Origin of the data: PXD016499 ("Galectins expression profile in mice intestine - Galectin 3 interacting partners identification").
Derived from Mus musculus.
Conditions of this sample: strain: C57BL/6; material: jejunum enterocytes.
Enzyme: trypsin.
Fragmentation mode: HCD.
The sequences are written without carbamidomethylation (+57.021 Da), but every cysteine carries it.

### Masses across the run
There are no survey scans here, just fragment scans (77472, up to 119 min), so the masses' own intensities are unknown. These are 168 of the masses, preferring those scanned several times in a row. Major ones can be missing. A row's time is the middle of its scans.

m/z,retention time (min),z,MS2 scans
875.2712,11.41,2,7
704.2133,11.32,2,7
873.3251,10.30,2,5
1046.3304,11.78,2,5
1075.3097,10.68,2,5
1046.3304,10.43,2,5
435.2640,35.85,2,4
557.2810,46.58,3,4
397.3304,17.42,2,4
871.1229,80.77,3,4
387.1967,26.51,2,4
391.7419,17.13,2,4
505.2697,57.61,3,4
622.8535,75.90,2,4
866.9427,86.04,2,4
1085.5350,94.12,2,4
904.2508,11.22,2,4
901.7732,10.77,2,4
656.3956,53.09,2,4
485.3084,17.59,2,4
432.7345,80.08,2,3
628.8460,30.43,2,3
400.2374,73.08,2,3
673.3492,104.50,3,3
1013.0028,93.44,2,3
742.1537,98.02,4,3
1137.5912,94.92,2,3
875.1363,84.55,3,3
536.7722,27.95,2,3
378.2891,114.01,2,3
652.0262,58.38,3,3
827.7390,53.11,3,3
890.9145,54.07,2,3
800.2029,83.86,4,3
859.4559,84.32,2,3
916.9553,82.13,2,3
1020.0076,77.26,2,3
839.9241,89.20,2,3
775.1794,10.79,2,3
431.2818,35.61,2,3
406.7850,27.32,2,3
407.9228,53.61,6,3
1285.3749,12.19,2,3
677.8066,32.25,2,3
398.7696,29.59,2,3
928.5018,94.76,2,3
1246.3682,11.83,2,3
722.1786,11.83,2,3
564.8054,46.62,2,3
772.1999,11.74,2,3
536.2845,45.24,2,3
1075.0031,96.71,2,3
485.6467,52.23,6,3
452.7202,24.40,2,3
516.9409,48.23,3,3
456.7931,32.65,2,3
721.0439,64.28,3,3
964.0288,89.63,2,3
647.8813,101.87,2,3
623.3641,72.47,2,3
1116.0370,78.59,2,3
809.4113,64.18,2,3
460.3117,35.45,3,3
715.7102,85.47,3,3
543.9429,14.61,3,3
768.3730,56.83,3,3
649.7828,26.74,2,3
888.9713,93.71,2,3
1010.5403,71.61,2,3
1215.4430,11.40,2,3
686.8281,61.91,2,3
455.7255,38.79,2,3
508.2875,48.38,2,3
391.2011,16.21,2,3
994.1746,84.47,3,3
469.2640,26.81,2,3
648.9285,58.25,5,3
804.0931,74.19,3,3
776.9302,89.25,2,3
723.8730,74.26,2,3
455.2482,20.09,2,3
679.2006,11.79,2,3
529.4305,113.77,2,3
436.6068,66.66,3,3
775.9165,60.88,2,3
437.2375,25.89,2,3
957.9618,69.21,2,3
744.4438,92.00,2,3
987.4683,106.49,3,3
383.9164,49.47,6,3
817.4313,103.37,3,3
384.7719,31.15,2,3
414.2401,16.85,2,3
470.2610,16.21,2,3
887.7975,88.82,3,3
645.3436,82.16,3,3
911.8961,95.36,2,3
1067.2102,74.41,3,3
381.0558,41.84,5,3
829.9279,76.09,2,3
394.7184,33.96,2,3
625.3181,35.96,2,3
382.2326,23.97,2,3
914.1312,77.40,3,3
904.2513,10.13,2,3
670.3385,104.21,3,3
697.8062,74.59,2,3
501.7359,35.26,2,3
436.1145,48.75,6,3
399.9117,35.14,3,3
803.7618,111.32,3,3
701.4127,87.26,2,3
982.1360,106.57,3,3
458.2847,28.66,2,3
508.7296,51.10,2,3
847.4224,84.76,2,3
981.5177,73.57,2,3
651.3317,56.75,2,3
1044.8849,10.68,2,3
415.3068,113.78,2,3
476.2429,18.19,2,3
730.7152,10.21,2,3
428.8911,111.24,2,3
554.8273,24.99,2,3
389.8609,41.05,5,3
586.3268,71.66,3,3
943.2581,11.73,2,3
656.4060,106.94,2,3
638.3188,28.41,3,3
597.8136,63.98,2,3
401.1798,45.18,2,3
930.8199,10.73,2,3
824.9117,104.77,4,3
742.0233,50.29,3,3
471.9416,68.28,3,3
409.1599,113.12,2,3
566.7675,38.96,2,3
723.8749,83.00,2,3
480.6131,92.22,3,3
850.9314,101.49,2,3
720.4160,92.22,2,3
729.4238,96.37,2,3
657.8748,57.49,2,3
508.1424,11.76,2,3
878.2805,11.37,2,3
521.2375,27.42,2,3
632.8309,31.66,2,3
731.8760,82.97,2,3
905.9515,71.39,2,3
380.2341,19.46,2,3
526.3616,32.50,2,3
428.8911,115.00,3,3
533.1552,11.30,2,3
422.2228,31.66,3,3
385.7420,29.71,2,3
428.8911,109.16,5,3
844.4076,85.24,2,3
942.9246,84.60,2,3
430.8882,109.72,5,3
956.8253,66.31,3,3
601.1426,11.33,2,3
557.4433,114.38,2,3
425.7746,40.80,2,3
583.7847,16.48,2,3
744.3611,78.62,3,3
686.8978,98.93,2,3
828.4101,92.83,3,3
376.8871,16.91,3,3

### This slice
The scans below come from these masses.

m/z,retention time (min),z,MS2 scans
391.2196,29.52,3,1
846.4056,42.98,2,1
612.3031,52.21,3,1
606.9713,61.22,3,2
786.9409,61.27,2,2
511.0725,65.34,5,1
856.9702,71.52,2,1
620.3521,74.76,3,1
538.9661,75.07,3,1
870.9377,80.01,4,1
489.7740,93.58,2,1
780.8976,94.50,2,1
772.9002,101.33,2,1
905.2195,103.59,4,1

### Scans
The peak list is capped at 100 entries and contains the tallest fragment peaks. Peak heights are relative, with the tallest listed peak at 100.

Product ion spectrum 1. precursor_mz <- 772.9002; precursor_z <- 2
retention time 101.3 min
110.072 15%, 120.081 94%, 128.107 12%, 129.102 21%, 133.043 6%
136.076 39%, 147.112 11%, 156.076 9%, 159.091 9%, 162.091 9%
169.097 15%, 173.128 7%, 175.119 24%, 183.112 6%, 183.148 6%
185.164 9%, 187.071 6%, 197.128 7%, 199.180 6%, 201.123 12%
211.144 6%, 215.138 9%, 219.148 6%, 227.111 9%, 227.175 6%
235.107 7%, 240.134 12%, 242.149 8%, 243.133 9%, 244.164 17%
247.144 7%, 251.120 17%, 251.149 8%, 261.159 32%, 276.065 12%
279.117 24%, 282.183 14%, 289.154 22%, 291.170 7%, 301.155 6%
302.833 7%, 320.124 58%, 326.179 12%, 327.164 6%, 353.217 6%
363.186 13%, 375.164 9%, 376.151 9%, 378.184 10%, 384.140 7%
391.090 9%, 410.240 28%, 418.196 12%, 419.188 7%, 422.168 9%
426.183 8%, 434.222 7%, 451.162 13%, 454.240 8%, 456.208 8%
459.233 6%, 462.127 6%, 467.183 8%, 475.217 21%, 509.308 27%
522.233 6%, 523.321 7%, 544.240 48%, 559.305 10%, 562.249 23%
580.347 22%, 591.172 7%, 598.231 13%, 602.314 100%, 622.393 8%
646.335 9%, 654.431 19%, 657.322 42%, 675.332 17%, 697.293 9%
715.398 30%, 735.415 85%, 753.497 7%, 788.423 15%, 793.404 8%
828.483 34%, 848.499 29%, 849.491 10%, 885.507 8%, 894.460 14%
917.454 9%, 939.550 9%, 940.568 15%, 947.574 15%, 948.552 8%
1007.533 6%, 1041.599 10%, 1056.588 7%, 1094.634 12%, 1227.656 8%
Matched peaks:
y1 156.076
y2 227.111
y3 326.179
y4 454.240
y7 735.415
y8 848.499
y9 947.574
y10 1094.634
b3 320.124
b4 451.162
b5 598.231
b6 697.293
IPA internal 282.183
MFV internal 378.184
PALQ internal 410.240
FMF internal 426.183
PALQV internal 509.308
PALQVA internal 580.347
imm. H 110.072
imm. F 120.081
Hits:
  GDFMFVIPALQVAH, probability 99%

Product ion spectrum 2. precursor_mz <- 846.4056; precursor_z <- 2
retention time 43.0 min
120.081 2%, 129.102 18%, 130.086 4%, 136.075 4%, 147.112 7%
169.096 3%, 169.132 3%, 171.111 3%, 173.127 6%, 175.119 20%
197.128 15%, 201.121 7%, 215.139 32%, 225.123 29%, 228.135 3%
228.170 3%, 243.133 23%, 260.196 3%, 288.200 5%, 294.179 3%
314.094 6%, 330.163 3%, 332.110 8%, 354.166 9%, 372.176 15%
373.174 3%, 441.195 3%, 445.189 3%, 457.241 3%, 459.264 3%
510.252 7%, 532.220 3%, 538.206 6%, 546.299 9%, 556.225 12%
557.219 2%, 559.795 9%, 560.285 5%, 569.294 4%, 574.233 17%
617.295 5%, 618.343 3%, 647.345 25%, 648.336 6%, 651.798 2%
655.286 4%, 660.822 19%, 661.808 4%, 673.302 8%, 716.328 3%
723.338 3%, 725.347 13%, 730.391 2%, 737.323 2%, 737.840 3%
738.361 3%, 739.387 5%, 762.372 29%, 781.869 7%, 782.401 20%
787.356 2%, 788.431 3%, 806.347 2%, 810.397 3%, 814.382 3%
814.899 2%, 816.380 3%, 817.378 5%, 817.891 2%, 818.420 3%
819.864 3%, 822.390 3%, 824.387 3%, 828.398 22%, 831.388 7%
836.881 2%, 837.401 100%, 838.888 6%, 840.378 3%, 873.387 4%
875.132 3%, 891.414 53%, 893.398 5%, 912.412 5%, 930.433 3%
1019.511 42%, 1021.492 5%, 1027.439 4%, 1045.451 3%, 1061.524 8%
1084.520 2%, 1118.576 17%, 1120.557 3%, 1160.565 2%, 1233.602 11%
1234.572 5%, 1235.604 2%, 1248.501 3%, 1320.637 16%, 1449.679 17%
Matched peaks:
y1 175.119
y2 288.200
y4 459.264
y5 546.299
y6 647.345
y7 762.372
y8 891.414
y9 1019.511
y9++ 510.252
y10 1118.576
y10++ 559.795
y11 1233.602
y12 1320.637
y12++ 660.822
y13 1449.679
y13++ 725.347
b2 243.133
b3 372.176
b5 574.233
b6 673.302
b8 930.433
y7-NH3++ 373.174
y13-H2O++ 716.328
b2-H2O 225.123
b3-H2O 354.166
b4-H2O 441.195
b5-H2O 556.225
b6-H2O 655.286
a2 215.139
prec-H2O++ 837.401
NL internal 228.135
VK internal 228.170
LES internal 330.163
ESD internal 332.110
LESD internal 445.189
Hits:
  (ac)-SLESDVKEDTSGNLR, probability 85%
  other, probability 15%

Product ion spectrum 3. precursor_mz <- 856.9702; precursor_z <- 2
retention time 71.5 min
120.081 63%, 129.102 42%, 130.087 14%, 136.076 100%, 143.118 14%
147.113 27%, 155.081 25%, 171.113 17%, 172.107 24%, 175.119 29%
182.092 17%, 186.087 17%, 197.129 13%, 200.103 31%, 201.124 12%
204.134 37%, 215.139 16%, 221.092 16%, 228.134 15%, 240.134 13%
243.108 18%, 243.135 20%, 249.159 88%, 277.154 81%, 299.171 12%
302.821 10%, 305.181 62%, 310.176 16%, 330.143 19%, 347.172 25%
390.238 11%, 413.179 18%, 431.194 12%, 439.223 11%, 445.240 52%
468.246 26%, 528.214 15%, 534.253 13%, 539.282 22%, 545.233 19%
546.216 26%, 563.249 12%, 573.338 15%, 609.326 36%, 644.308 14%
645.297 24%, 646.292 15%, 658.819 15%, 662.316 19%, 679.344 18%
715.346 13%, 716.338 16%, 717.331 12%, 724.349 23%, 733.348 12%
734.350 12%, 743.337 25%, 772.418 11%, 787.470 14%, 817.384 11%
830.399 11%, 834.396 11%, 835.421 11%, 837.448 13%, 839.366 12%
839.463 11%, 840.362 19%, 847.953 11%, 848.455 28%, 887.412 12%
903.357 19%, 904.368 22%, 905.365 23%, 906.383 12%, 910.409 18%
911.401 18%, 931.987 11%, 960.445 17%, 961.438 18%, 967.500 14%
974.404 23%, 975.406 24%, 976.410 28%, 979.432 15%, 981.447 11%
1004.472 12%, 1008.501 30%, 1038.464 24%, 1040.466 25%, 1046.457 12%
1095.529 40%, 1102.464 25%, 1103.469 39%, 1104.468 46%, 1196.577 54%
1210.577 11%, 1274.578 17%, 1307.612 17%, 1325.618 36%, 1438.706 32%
Matched peaks:
y1 175.119
y7 772.418
prec-H2O++ 847.953
prec-NH3++ 848.455
Hits:
  SNRLEELVLENAGLR, probability 60%
  other, probability 40%

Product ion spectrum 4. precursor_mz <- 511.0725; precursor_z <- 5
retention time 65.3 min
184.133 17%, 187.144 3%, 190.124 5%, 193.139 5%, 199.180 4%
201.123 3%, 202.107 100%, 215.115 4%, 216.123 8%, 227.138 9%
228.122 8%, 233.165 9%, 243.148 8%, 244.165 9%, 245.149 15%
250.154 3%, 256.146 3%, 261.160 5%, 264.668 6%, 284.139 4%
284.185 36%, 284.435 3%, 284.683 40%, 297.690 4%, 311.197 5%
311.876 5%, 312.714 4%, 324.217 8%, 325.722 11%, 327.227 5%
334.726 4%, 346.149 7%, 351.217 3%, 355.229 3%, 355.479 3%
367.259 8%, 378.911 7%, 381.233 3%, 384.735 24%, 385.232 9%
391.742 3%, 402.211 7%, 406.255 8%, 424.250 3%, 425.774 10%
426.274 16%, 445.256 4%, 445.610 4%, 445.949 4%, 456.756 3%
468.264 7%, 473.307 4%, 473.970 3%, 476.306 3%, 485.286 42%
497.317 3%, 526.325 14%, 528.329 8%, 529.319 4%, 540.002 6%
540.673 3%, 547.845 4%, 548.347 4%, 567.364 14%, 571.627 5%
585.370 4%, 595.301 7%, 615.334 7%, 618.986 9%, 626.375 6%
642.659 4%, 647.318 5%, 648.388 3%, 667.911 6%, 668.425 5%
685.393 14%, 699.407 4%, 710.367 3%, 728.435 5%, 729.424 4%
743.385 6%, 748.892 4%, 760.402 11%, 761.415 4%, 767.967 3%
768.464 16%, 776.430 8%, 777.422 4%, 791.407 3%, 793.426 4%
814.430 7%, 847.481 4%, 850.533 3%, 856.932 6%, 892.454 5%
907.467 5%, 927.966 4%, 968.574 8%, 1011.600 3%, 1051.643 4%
Matched peaks:
y4 468.264
y5 615.334
y6 743.385
y7 814.430
y12++ 748.892
y14++ 856.932
y14+++ 571.627
y15++ 892.454
y15+++ 595.301
y16++ 927.966
y16+++ 618.986
y17+++ 642.659
b5 626.375
Hits:
  KIPWTAAASELREHFAQFGHVR, probability 90%

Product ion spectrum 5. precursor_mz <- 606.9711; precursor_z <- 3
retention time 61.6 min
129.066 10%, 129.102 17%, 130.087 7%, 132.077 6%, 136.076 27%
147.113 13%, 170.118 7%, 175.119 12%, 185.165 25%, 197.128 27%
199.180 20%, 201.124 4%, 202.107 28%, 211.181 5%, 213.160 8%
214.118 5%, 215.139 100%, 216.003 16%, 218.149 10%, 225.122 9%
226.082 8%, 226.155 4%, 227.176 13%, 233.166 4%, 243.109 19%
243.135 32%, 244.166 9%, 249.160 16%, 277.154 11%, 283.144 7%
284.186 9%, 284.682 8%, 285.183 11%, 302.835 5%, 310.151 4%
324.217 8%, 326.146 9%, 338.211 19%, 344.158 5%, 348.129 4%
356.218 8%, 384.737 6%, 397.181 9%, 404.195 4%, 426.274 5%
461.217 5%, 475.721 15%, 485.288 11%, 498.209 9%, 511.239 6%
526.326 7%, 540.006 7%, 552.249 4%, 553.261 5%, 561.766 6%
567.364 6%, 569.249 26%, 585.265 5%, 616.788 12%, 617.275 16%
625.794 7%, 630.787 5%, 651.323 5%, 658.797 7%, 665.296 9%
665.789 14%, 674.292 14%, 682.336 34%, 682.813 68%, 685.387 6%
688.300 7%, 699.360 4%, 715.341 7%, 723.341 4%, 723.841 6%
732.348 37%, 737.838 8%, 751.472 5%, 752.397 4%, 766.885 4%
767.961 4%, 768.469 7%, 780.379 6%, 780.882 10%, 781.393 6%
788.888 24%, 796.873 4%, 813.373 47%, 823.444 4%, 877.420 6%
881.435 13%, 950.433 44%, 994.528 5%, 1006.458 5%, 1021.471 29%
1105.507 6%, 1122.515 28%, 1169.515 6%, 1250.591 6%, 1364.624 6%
Matched peaks:
y1 175.119
y3 498.209
y4 569.249
y5 682.336
y6 813.373
y7 950.433
y7++ 475.721
y8 1021.471
y8++ 511.239
y9 1122.515
y9++ 561.766
y10 1250.591
y10++ 625.794
y11 1364.624
y11++ 682.813
y12++ 732.348
y13++ 788.888
b2 243.135
b3 356.218
y10-H2O++ 616.788
y10-NH3++ 617.275
y11-NH3++ 674.292
y12-H2O++ 723.341
y12-NH3++ 723.841
y13-NH3++ 780.379
b2-H2O 225.122
b3-H2O 338.211
a2 215.139
LV-CO internal 185.165
IL-CO internal 199.180
LV internal 213.160
VN internal 214.118
IL internal 227.176
NQ internal 243.109
TAH internal 310.151
NQT-H2O internal 326.146
NQT internal 344.158
imm. Y 136.076
y13-NH3++ M+1 780.882
Hits:
  EILVNQTAHMLACYR, probability 99%

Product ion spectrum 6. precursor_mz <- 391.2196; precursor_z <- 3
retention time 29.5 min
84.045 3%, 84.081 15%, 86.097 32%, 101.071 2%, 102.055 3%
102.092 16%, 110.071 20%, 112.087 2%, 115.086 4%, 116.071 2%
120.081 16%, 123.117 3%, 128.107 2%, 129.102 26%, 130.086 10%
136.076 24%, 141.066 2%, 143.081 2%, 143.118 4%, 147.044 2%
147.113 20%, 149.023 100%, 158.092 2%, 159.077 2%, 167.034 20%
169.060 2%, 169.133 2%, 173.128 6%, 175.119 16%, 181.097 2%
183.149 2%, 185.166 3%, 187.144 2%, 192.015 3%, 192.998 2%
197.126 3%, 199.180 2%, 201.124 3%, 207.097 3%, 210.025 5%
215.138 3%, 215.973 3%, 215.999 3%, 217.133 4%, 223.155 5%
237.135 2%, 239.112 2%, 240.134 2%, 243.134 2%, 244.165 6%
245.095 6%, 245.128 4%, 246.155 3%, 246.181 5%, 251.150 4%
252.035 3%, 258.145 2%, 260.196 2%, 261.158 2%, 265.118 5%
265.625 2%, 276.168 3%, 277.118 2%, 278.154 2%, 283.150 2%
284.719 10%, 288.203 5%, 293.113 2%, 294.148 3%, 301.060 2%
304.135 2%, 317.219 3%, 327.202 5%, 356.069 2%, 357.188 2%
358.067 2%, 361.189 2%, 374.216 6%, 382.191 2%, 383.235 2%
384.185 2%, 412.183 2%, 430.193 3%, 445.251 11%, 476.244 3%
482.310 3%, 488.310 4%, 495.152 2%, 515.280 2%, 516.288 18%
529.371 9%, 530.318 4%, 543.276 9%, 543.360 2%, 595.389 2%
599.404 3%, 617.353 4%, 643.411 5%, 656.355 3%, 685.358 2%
Matched peaks:
y1 175.119
y2 246.155
y3 374.216
y4 445.251
y5 516.288
b2 258.145
b4 430.193
b5 543.276
b6 656.355
y1-NH3 158.092
y3-NH3 357.188
b2-H2O 240.134
b4-H2O 412.183
a5 515.280
imm. E-H2O 84.045
imm. K-NH3 84.081
imm. L/I 86.097
imm. Q 101.071
imm. E 102.055
imm. R-NH3 112.087
Hits:
  KEGDLLAAQAR, probability 99%

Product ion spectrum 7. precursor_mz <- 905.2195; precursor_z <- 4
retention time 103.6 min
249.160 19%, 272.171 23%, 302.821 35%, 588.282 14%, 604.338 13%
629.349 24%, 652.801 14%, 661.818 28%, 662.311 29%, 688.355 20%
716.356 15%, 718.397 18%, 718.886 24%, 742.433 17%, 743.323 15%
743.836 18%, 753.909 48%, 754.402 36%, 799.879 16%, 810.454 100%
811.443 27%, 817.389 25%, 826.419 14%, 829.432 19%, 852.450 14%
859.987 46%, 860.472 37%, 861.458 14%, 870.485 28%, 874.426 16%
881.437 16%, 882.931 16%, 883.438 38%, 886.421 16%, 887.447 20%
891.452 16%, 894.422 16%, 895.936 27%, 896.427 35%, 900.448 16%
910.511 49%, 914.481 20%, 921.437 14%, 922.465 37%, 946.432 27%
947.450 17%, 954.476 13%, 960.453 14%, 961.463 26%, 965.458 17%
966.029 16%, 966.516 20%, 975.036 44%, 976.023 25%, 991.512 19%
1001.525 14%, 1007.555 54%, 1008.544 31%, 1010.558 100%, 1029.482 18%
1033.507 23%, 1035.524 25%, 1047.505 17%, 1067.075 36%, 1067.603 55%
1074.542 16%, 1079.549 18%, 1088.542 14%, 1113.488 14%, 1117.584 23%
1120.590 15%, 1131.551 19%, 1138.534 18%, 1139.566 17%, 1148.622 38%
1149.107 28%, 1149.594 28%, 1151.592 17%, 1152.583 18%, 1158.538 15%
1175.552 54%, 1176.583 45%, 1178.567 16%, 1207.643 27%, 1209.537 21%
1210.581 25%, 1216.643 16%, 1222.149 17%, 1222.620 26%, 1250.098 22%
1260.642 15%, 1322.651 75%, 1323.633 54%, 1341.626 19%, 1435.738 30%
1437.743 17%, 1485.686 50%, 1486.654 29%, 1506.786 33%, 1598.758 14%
Matched peaks:
y5 629.349
y6 742.433
y7 870.485
y8 1007.555
y10++ 604.338
y12++ 718.397
y13++ 753.909
y14++ 810.454
y15++ 859.987
y16++ 910.511
y17++ 975.036
y18++ 1010.558
y19++ 1067.075
y20++ 1148.622
y21++ 1222.149
b6 688.355
b7 817.389
b8 946.432
b9 1047.505
b10 1175.552
b10++ 588.282
b11++ 661.818
b12 1485.686
b13 1598.758
b13++ 799.879
y17-H2O++ 966.029
y17-NH3++ 966.516
b9-H2O 1029.482
b10-NH3 1158.538
b11-H2O++ 652.801
b20-H2O++ 1139.566
Hits:
  KDTLTEEETQFYIAETVLAIDSIHQLGFIHR, probability 99%

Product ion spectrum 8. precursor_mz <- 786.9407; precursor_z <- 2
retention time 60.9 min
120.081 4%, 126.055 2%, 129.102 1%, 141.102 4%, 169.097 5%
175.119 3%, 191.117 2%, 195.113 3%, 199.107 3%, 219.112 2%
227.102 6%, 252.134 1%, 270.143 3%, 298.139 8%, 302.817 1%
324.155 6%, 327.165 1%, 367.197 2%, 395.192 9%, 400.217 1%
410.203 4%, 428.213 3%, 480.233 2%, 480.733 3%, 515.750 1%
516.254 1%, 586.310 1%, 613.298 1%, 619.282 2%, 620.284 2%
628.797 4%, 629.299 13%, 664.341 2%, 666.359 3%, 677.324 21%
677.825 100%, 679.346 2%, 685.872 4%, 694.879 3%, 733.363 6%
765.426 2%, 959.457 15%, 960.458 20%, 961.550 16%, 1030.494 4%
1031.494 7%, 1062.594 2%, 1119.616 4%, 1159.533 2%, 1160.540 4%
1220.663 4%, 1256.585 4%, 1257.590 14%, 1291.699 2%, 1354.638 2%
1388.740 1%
Matched peaks:
y1 175.119
y6 666.359
y7 765.426
y9 961.550
y10 1062.594
y11 1119.616
y12 1220.663
y13 1291.699
y14++ 694.879
y14-H2O++ 685.872
Hits:
  LAPATGTPVVGGLTYR, probability 90%

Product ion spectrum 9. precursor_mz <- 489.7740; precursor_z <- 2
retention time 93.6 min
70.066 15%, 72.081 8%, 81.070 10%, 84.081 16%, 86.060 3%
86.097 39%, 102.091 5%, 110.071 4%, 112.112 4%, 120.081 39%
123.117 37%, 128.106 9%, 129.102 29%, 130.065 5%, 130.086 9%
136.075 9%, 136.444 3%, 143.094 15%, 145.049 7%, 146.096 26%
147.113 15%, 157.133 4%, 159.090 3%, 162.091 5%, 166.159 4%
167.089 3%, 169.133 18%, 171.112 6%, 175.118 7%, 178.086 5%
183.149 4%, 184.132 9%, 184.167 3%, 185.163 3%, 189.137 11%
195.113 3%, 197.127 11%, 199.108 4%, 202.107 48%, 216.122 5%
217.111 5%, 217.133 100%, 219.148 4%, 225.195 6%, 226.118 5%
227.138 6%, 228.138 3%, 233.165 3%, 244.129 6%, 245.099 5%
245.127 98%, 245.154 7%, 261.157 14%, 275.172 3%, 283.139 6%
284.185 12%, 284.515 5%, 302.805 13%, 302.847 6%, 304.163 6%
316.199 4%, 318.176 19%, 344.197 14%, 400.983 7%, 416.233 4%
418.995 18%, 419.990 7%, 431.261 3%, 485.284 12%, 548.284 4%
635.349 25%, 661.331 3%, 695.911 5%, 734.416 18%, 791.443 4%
Matched peaks:
y1 147.113
y2 261.157
y3 318.176
y4 431.261
y6 635.349
y7 734.416
b2 245.127
b3 344.197
b5 548.284
y1-H2O 129.102
y1-NH3 130.086
y2-NH3 244.129
a1 146.096
a2 217.133
a3 316.199
AV internal 171.112
VFG internal 304.163
imm. V 72.081
imm. K-NH3 84.081
imm. L/I 86.097
imm. F 120.081
Hits:
  (+26)-FAVFGLGNK, probability 85%
  other, probability 15%

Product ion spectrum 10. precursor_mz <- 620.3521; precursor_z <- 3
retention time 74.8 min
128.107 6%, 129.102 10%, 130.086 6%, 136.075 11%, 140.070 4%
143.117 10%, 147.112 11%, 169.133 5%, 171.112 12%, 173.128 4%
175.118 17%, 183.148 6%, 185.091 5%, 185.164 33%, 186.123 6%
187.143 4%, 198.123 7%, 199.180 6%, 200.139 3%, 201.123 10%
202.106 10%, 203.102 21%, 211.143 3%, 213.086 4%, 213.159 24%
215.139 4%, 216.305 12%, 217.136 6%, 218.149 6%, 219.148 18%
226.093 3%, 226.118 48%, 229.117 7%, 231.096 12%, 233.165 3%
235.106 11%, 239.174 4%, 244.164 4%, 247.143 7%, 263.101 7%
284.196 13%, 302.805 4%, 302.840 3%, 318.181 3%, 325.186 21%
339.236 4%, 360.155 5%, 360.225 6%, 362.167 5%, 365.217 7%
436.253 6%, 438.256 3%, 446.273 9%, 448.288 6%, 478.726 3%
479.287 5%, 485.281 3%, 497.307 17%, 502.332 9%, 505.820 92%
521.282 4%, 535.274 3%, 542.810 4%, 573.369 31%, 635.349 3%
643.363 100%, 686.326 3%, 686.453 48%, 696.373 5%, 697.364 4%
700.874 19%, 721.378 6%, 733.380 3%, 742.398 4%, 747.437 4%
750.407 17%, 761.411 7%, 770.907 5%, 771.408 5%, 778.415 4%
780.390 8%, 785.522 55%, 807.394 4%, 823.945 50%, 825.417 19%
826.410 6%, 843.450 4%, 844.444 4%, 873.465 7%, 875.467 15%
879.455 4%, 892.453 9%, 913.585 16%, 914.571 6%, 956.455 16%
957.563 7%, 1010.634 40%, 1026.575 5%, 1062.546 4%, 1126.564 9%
Matched peaks:
y1 175.118
y4 446.273
y12++ 643.363
y13++ 700.874
y14++ 750.407
y15++ 823.945
y16++ 873.465
b2 213.159
b3 360.225
y7-NH3 771.408
y10-NH3++ 542.810
a2 185.164
FVD internal 362.167
Hits:
  IVFVDPSLTVRADITGR, probability 90%
Likely interfering peptide: LGLMEM(ox)IAFAK (2+, m/z 620.33): y1 147.112, b2 171.112, y2 218.149, b3 284.196, y3 365.217, y4 436.253, y6 696.373, y7 825.417, y8 956.455, y10 1126.564

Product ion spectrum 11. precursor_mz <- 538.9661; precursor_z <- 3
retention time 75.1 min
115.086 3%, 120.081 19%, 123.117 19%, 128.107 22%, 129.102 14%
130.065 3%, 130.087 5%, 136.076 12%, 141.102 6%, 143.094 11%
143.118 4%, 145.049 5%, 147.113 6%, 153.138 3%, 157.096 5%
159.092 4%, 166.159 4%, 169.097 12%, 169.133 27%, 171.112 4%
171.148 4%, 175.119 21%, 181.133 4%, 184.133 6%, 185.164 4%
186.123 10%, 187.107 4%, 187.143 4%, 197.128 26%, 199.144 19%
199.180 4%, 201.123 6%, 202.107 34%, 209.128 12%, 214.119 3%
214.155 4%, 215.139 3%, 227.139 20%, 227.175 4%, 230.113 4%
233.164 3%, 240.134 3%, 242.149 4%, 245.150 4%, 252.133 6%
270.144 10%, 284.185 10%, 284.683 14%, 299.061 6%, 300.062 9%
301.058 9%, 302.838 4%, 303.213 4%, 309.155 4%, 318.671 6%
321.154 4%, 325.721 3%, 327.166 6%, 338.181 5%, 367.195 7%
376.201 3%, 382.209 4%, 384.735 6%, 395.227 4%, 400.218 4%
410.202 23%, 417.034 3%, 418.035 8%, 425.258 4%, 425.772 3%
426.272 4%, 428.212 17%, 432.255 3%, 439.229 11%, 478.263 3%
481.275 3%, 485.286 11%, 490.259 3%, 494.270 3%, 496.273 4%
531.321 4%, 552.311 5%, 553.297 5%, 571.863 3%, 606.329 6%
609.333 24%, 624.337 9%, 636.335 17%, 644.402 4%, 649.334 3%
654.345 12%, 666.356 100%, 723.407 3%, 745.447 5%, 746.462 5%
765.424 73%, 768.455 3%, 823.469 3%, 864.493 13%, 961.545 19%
Relative to scan 8, the neutral mass is about 42.01 Da heavier. The peaks in common include scan 8's y1, y6, y7 and y9.
Matched peaks:
y1 175.119
y2 338.181
y3 439.229
y4 552.311
y5 609.333
y6 666.356
y7 765.424
y8 864.493
y9 961.545
y9++ 481.275
b2 227.139
b4 395.227
b5 496.273
b6 553.297
b7 654.345
y2-NH3 321.154
y6-NH3 649.334
b2-H2O 209.128
b5-H2O 478.263
b7-H2O 636.335
a1 128.107
a2 199.144
VG-CO internal 129.102
AP-CO internal 141.102
GL-CO internal 143.118
VG internal 157.096
AP internal 169.097
PV-CO internal 169.133
GL internal 171.112
LT-CO internal 187.143
PV internal 197.128
VGG internal 214.119
LT internal 215.139
ATG internal 230.113
APA internal 240.134
PAT-H2O internal 252.133
PAT internal 270.144
PATG internal 327.166
PATGT internal 428.212
imm. Y 136.076
Hits:
  (ac)-LAPATGTPVVGGLTYR, probability 85%
  other, probability 15%

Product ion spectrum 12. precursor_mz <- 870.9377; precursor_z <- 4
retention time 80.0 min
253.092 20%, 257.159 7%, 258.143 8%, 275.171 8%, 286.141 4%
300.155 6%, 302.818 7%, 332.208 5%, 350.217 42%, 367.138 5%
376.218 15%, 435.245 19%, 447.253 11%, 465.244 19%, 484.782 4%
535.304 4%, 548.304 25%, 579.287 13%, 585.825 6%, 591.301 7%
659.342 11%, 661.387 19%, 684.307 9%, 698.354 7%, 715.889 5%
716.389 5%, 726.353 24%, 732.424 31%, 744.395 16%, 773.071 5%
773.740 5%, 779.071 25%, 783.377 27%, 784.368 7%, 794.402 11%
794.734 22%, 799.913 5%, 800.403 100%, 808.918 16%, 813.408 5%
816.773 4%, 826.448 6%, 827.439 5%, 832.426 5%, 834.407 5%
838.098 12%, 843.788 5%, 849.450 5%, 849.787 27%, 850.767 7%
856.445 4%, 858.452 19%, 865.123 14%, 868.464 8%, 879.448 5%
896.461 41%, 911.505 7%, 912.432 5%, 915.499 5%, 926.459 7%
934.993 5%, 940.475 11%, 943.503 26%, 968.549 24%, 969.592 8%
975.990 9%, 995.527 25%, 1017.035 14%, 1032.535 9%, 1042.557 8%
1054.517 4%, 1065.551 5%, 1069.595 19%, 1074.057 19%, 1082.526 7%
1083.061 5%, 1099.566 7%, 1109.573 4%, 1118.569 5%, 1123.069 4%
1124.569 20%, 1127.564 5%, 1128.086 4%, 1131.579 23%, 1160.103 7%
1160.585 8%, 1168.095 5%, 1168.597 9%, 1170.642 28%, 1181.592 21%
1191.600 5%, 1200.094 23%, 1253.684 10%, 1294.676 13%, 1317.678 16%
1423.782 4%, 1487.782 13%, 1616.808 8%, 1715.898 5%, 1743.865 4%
Matched peaks:
y6 783.377
y7 896.461
y10 1181.592
y11 1294.676
y19++ 1099.566
b5 591.301
y7-NH3 879.448
Hits:
  FAPQFSGYQQQDSQELLAFILDGLHEDLNR as its M+1 isotope, probability 50%
  other, probability 50%

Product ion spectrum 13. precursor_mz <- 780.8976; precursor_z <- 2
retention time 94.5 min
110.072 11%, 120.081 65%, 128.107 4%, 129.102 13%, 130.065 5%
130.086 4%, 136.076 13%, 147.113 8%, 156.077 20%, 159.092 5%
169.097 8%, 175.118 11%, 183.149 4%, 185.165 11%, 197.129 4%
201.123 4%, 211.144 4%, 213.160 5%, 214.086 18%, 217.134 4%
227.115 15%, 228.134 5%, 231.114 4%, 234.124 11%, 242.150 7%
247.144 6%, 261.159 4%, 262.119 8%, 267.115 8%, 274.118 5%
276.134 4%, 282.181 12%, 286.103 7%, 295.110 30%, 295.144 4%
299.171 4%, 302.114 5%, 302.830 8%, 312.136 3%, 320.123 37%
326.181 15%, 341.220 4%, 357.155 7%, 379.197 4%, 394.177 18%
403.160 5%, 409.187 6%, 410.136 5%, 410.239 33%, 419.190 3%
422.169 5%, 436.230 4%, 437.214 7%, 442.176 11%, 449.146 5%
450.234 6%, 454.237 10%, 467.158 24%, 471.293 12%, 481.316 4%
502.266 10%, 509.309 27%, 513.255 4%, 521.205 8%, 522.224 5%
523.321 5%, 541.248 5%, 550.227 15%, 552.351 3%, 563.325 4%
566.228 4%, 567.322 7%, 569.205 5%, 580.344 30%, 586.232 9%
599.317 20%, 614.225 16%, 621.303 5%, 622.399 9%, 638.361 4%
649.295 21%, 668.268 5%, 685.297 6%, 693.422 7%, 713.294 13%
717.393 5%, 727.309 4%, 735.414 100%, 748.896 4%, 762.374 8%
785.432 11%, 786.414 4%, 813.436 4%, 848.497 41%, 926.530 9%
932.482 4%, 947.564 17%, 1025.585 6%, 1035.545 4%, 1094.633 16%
Compared with scan 1, this peptide measures about 15.99 Da heavier. The peaks in common include that scan's y1, y2, y3, y4, y7, y8, y9 and y10. Shifted by that mass: that scan's b4 to 467.158, b5 to 614.225, b6 to 713.294.
Matched peaks:
y1 156.077
y2 227.115
y3 326.181
y4 454.237
y5 567.322
y6 638.361
y7 735.414
y8 848.497
y9 947.564
y10 1094.633
b3 320.123
b4 467.158
b5 614.225
b6 713.294
y4-H2O 436.230
y4-NH3 437.214
b3-H2O 302.114
b4-CH4SO 403.160
b4-H2O 449.146
b5-CH4SO 550.227
b6-CH4SO 649.295
a5 586.232
a6 685.297
prec-CH4SO++ 748.896
IPA internal 282.181
QVA internal 299.171
LQV internal 341.220
M(ox)FV internal 394.177
DFM(ox) internal 410.136
PALQ internal 410.239
FM(ox)F internal 442.176
PALQV internal 509.309
FM(ox)FV internal 541.248
PALQVA internal 580.344
imm. H 110.072
imm. F 120.081
Hits:
  GDFM(ox)FVIPALQVAH, probability 99%

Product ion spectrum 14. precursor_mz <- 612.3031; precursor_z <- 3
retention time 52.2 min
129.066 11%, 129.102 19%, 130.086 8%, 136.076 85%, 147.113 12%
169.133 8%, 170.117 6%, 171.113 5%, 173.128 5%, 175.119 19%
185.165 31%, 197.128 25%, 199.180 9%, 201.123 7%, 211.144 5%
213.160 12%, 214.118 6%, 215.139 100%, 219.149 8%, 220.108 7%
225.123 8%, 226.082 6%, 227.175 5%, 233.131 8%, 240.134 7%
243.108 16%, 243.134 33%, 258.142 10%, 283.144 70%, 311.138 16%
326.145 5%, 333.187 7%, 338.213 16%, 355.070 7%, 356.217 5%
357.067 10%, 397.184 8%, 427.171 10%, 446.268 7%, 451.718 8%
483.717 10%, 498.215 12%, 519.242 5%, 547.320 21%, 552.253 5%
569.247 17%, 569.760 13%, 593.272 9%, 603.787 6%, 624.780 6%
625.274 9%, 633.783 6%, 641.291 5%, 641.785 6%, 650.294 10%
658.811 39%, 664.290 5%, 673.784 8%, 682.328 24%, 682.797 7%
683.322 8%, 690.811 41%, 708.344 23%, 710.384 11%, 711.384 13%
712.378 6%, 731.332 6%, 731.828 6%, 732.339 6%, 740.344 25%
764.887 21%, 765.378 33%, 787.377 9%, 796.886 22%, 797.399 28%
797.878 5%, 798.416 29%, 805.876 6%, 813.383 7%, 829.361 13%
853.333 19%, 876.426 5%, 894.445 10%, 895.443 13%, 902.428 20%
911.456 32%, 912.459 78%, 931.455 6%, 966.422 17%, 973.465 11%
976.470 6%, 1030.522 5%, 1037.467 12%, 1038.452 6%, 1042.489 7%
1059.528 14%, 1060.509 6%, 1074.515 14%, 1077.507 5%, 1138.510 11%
Relative to scan 5, this peptide measures about 16.00 Da heavier. The peaks in common include scan 5's b2, b3, y1, y3, y4 and y5. Shifted by that mass, divided by the ion's charge: scan 5's y6 to 829.361, y7 to 966.422, y7++ to 483.717, y8 to 1037.467, y8++ to 519.242.
Matched peaks:
y1 175.119
y3 498.215
y4 569.247
y5 682.328
y6 829.361
y7 966.422
y7++ 483.717
y8 1037.467
y8++ 519.242
y9 1138.510
y9++ 569.760
y10++ 633.783
y11++ 690.811
y12++ 740.344
y13++ 796.886
b2 243.134
b3 356.217
y7-CH4SO 902.428
y7-CH4SO++ 451.718
y8-CH4SO 973.465
y9-CH4SO 1074.515
y10-H2O++ 624.780
y10-NH3++ 625.274
y11-CH4SO++ 658.811
y12-CH4SO++ 708.344
y12-H2O++ 731.332
y12-NH3++ 731.828
y13-CH4SO++ 764.887
b2-H2O 225.123
a2 215.139
imm. Y 136.076
Hits:
  EILVNQTAHM(ox)LACYR, probability 99%

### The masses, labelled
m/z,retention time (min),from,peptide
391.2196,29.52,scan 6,KEGDLLAAQAR
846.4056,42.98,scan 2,(ac)-SLESDVKEDTSGNLR
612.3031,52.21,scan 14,EILVNQTAHM(ox)LACYR
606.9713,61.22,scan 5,EILVNQTAHMLACYR
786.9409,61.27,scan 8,LAPATGTPVVGGLTYR
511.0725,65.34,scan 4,KIPWTAAASELREHFAQFGHVR
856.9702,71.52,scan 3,SNRLEELVLENAGLR (uncertain)
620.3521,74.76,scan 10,IVFVDPSLTVRADITGR
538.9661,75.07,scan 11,(ac)-LAPATGTPVVGGLTYR
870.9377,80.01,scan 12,FAPQFSGYQQQDSQELLAFILDGLHEDLNR as its M+1 isotope (uncertain)
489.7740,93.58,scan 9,(+26)-FAVFGLGNK
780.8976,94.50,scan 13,GDFM(ox)FVIPALQVAH
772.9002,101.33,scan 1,GDFMFVIPALQVAH
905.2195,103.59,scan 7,KDTLTEEETQFYIAETVLAIDSIHQLGFIHR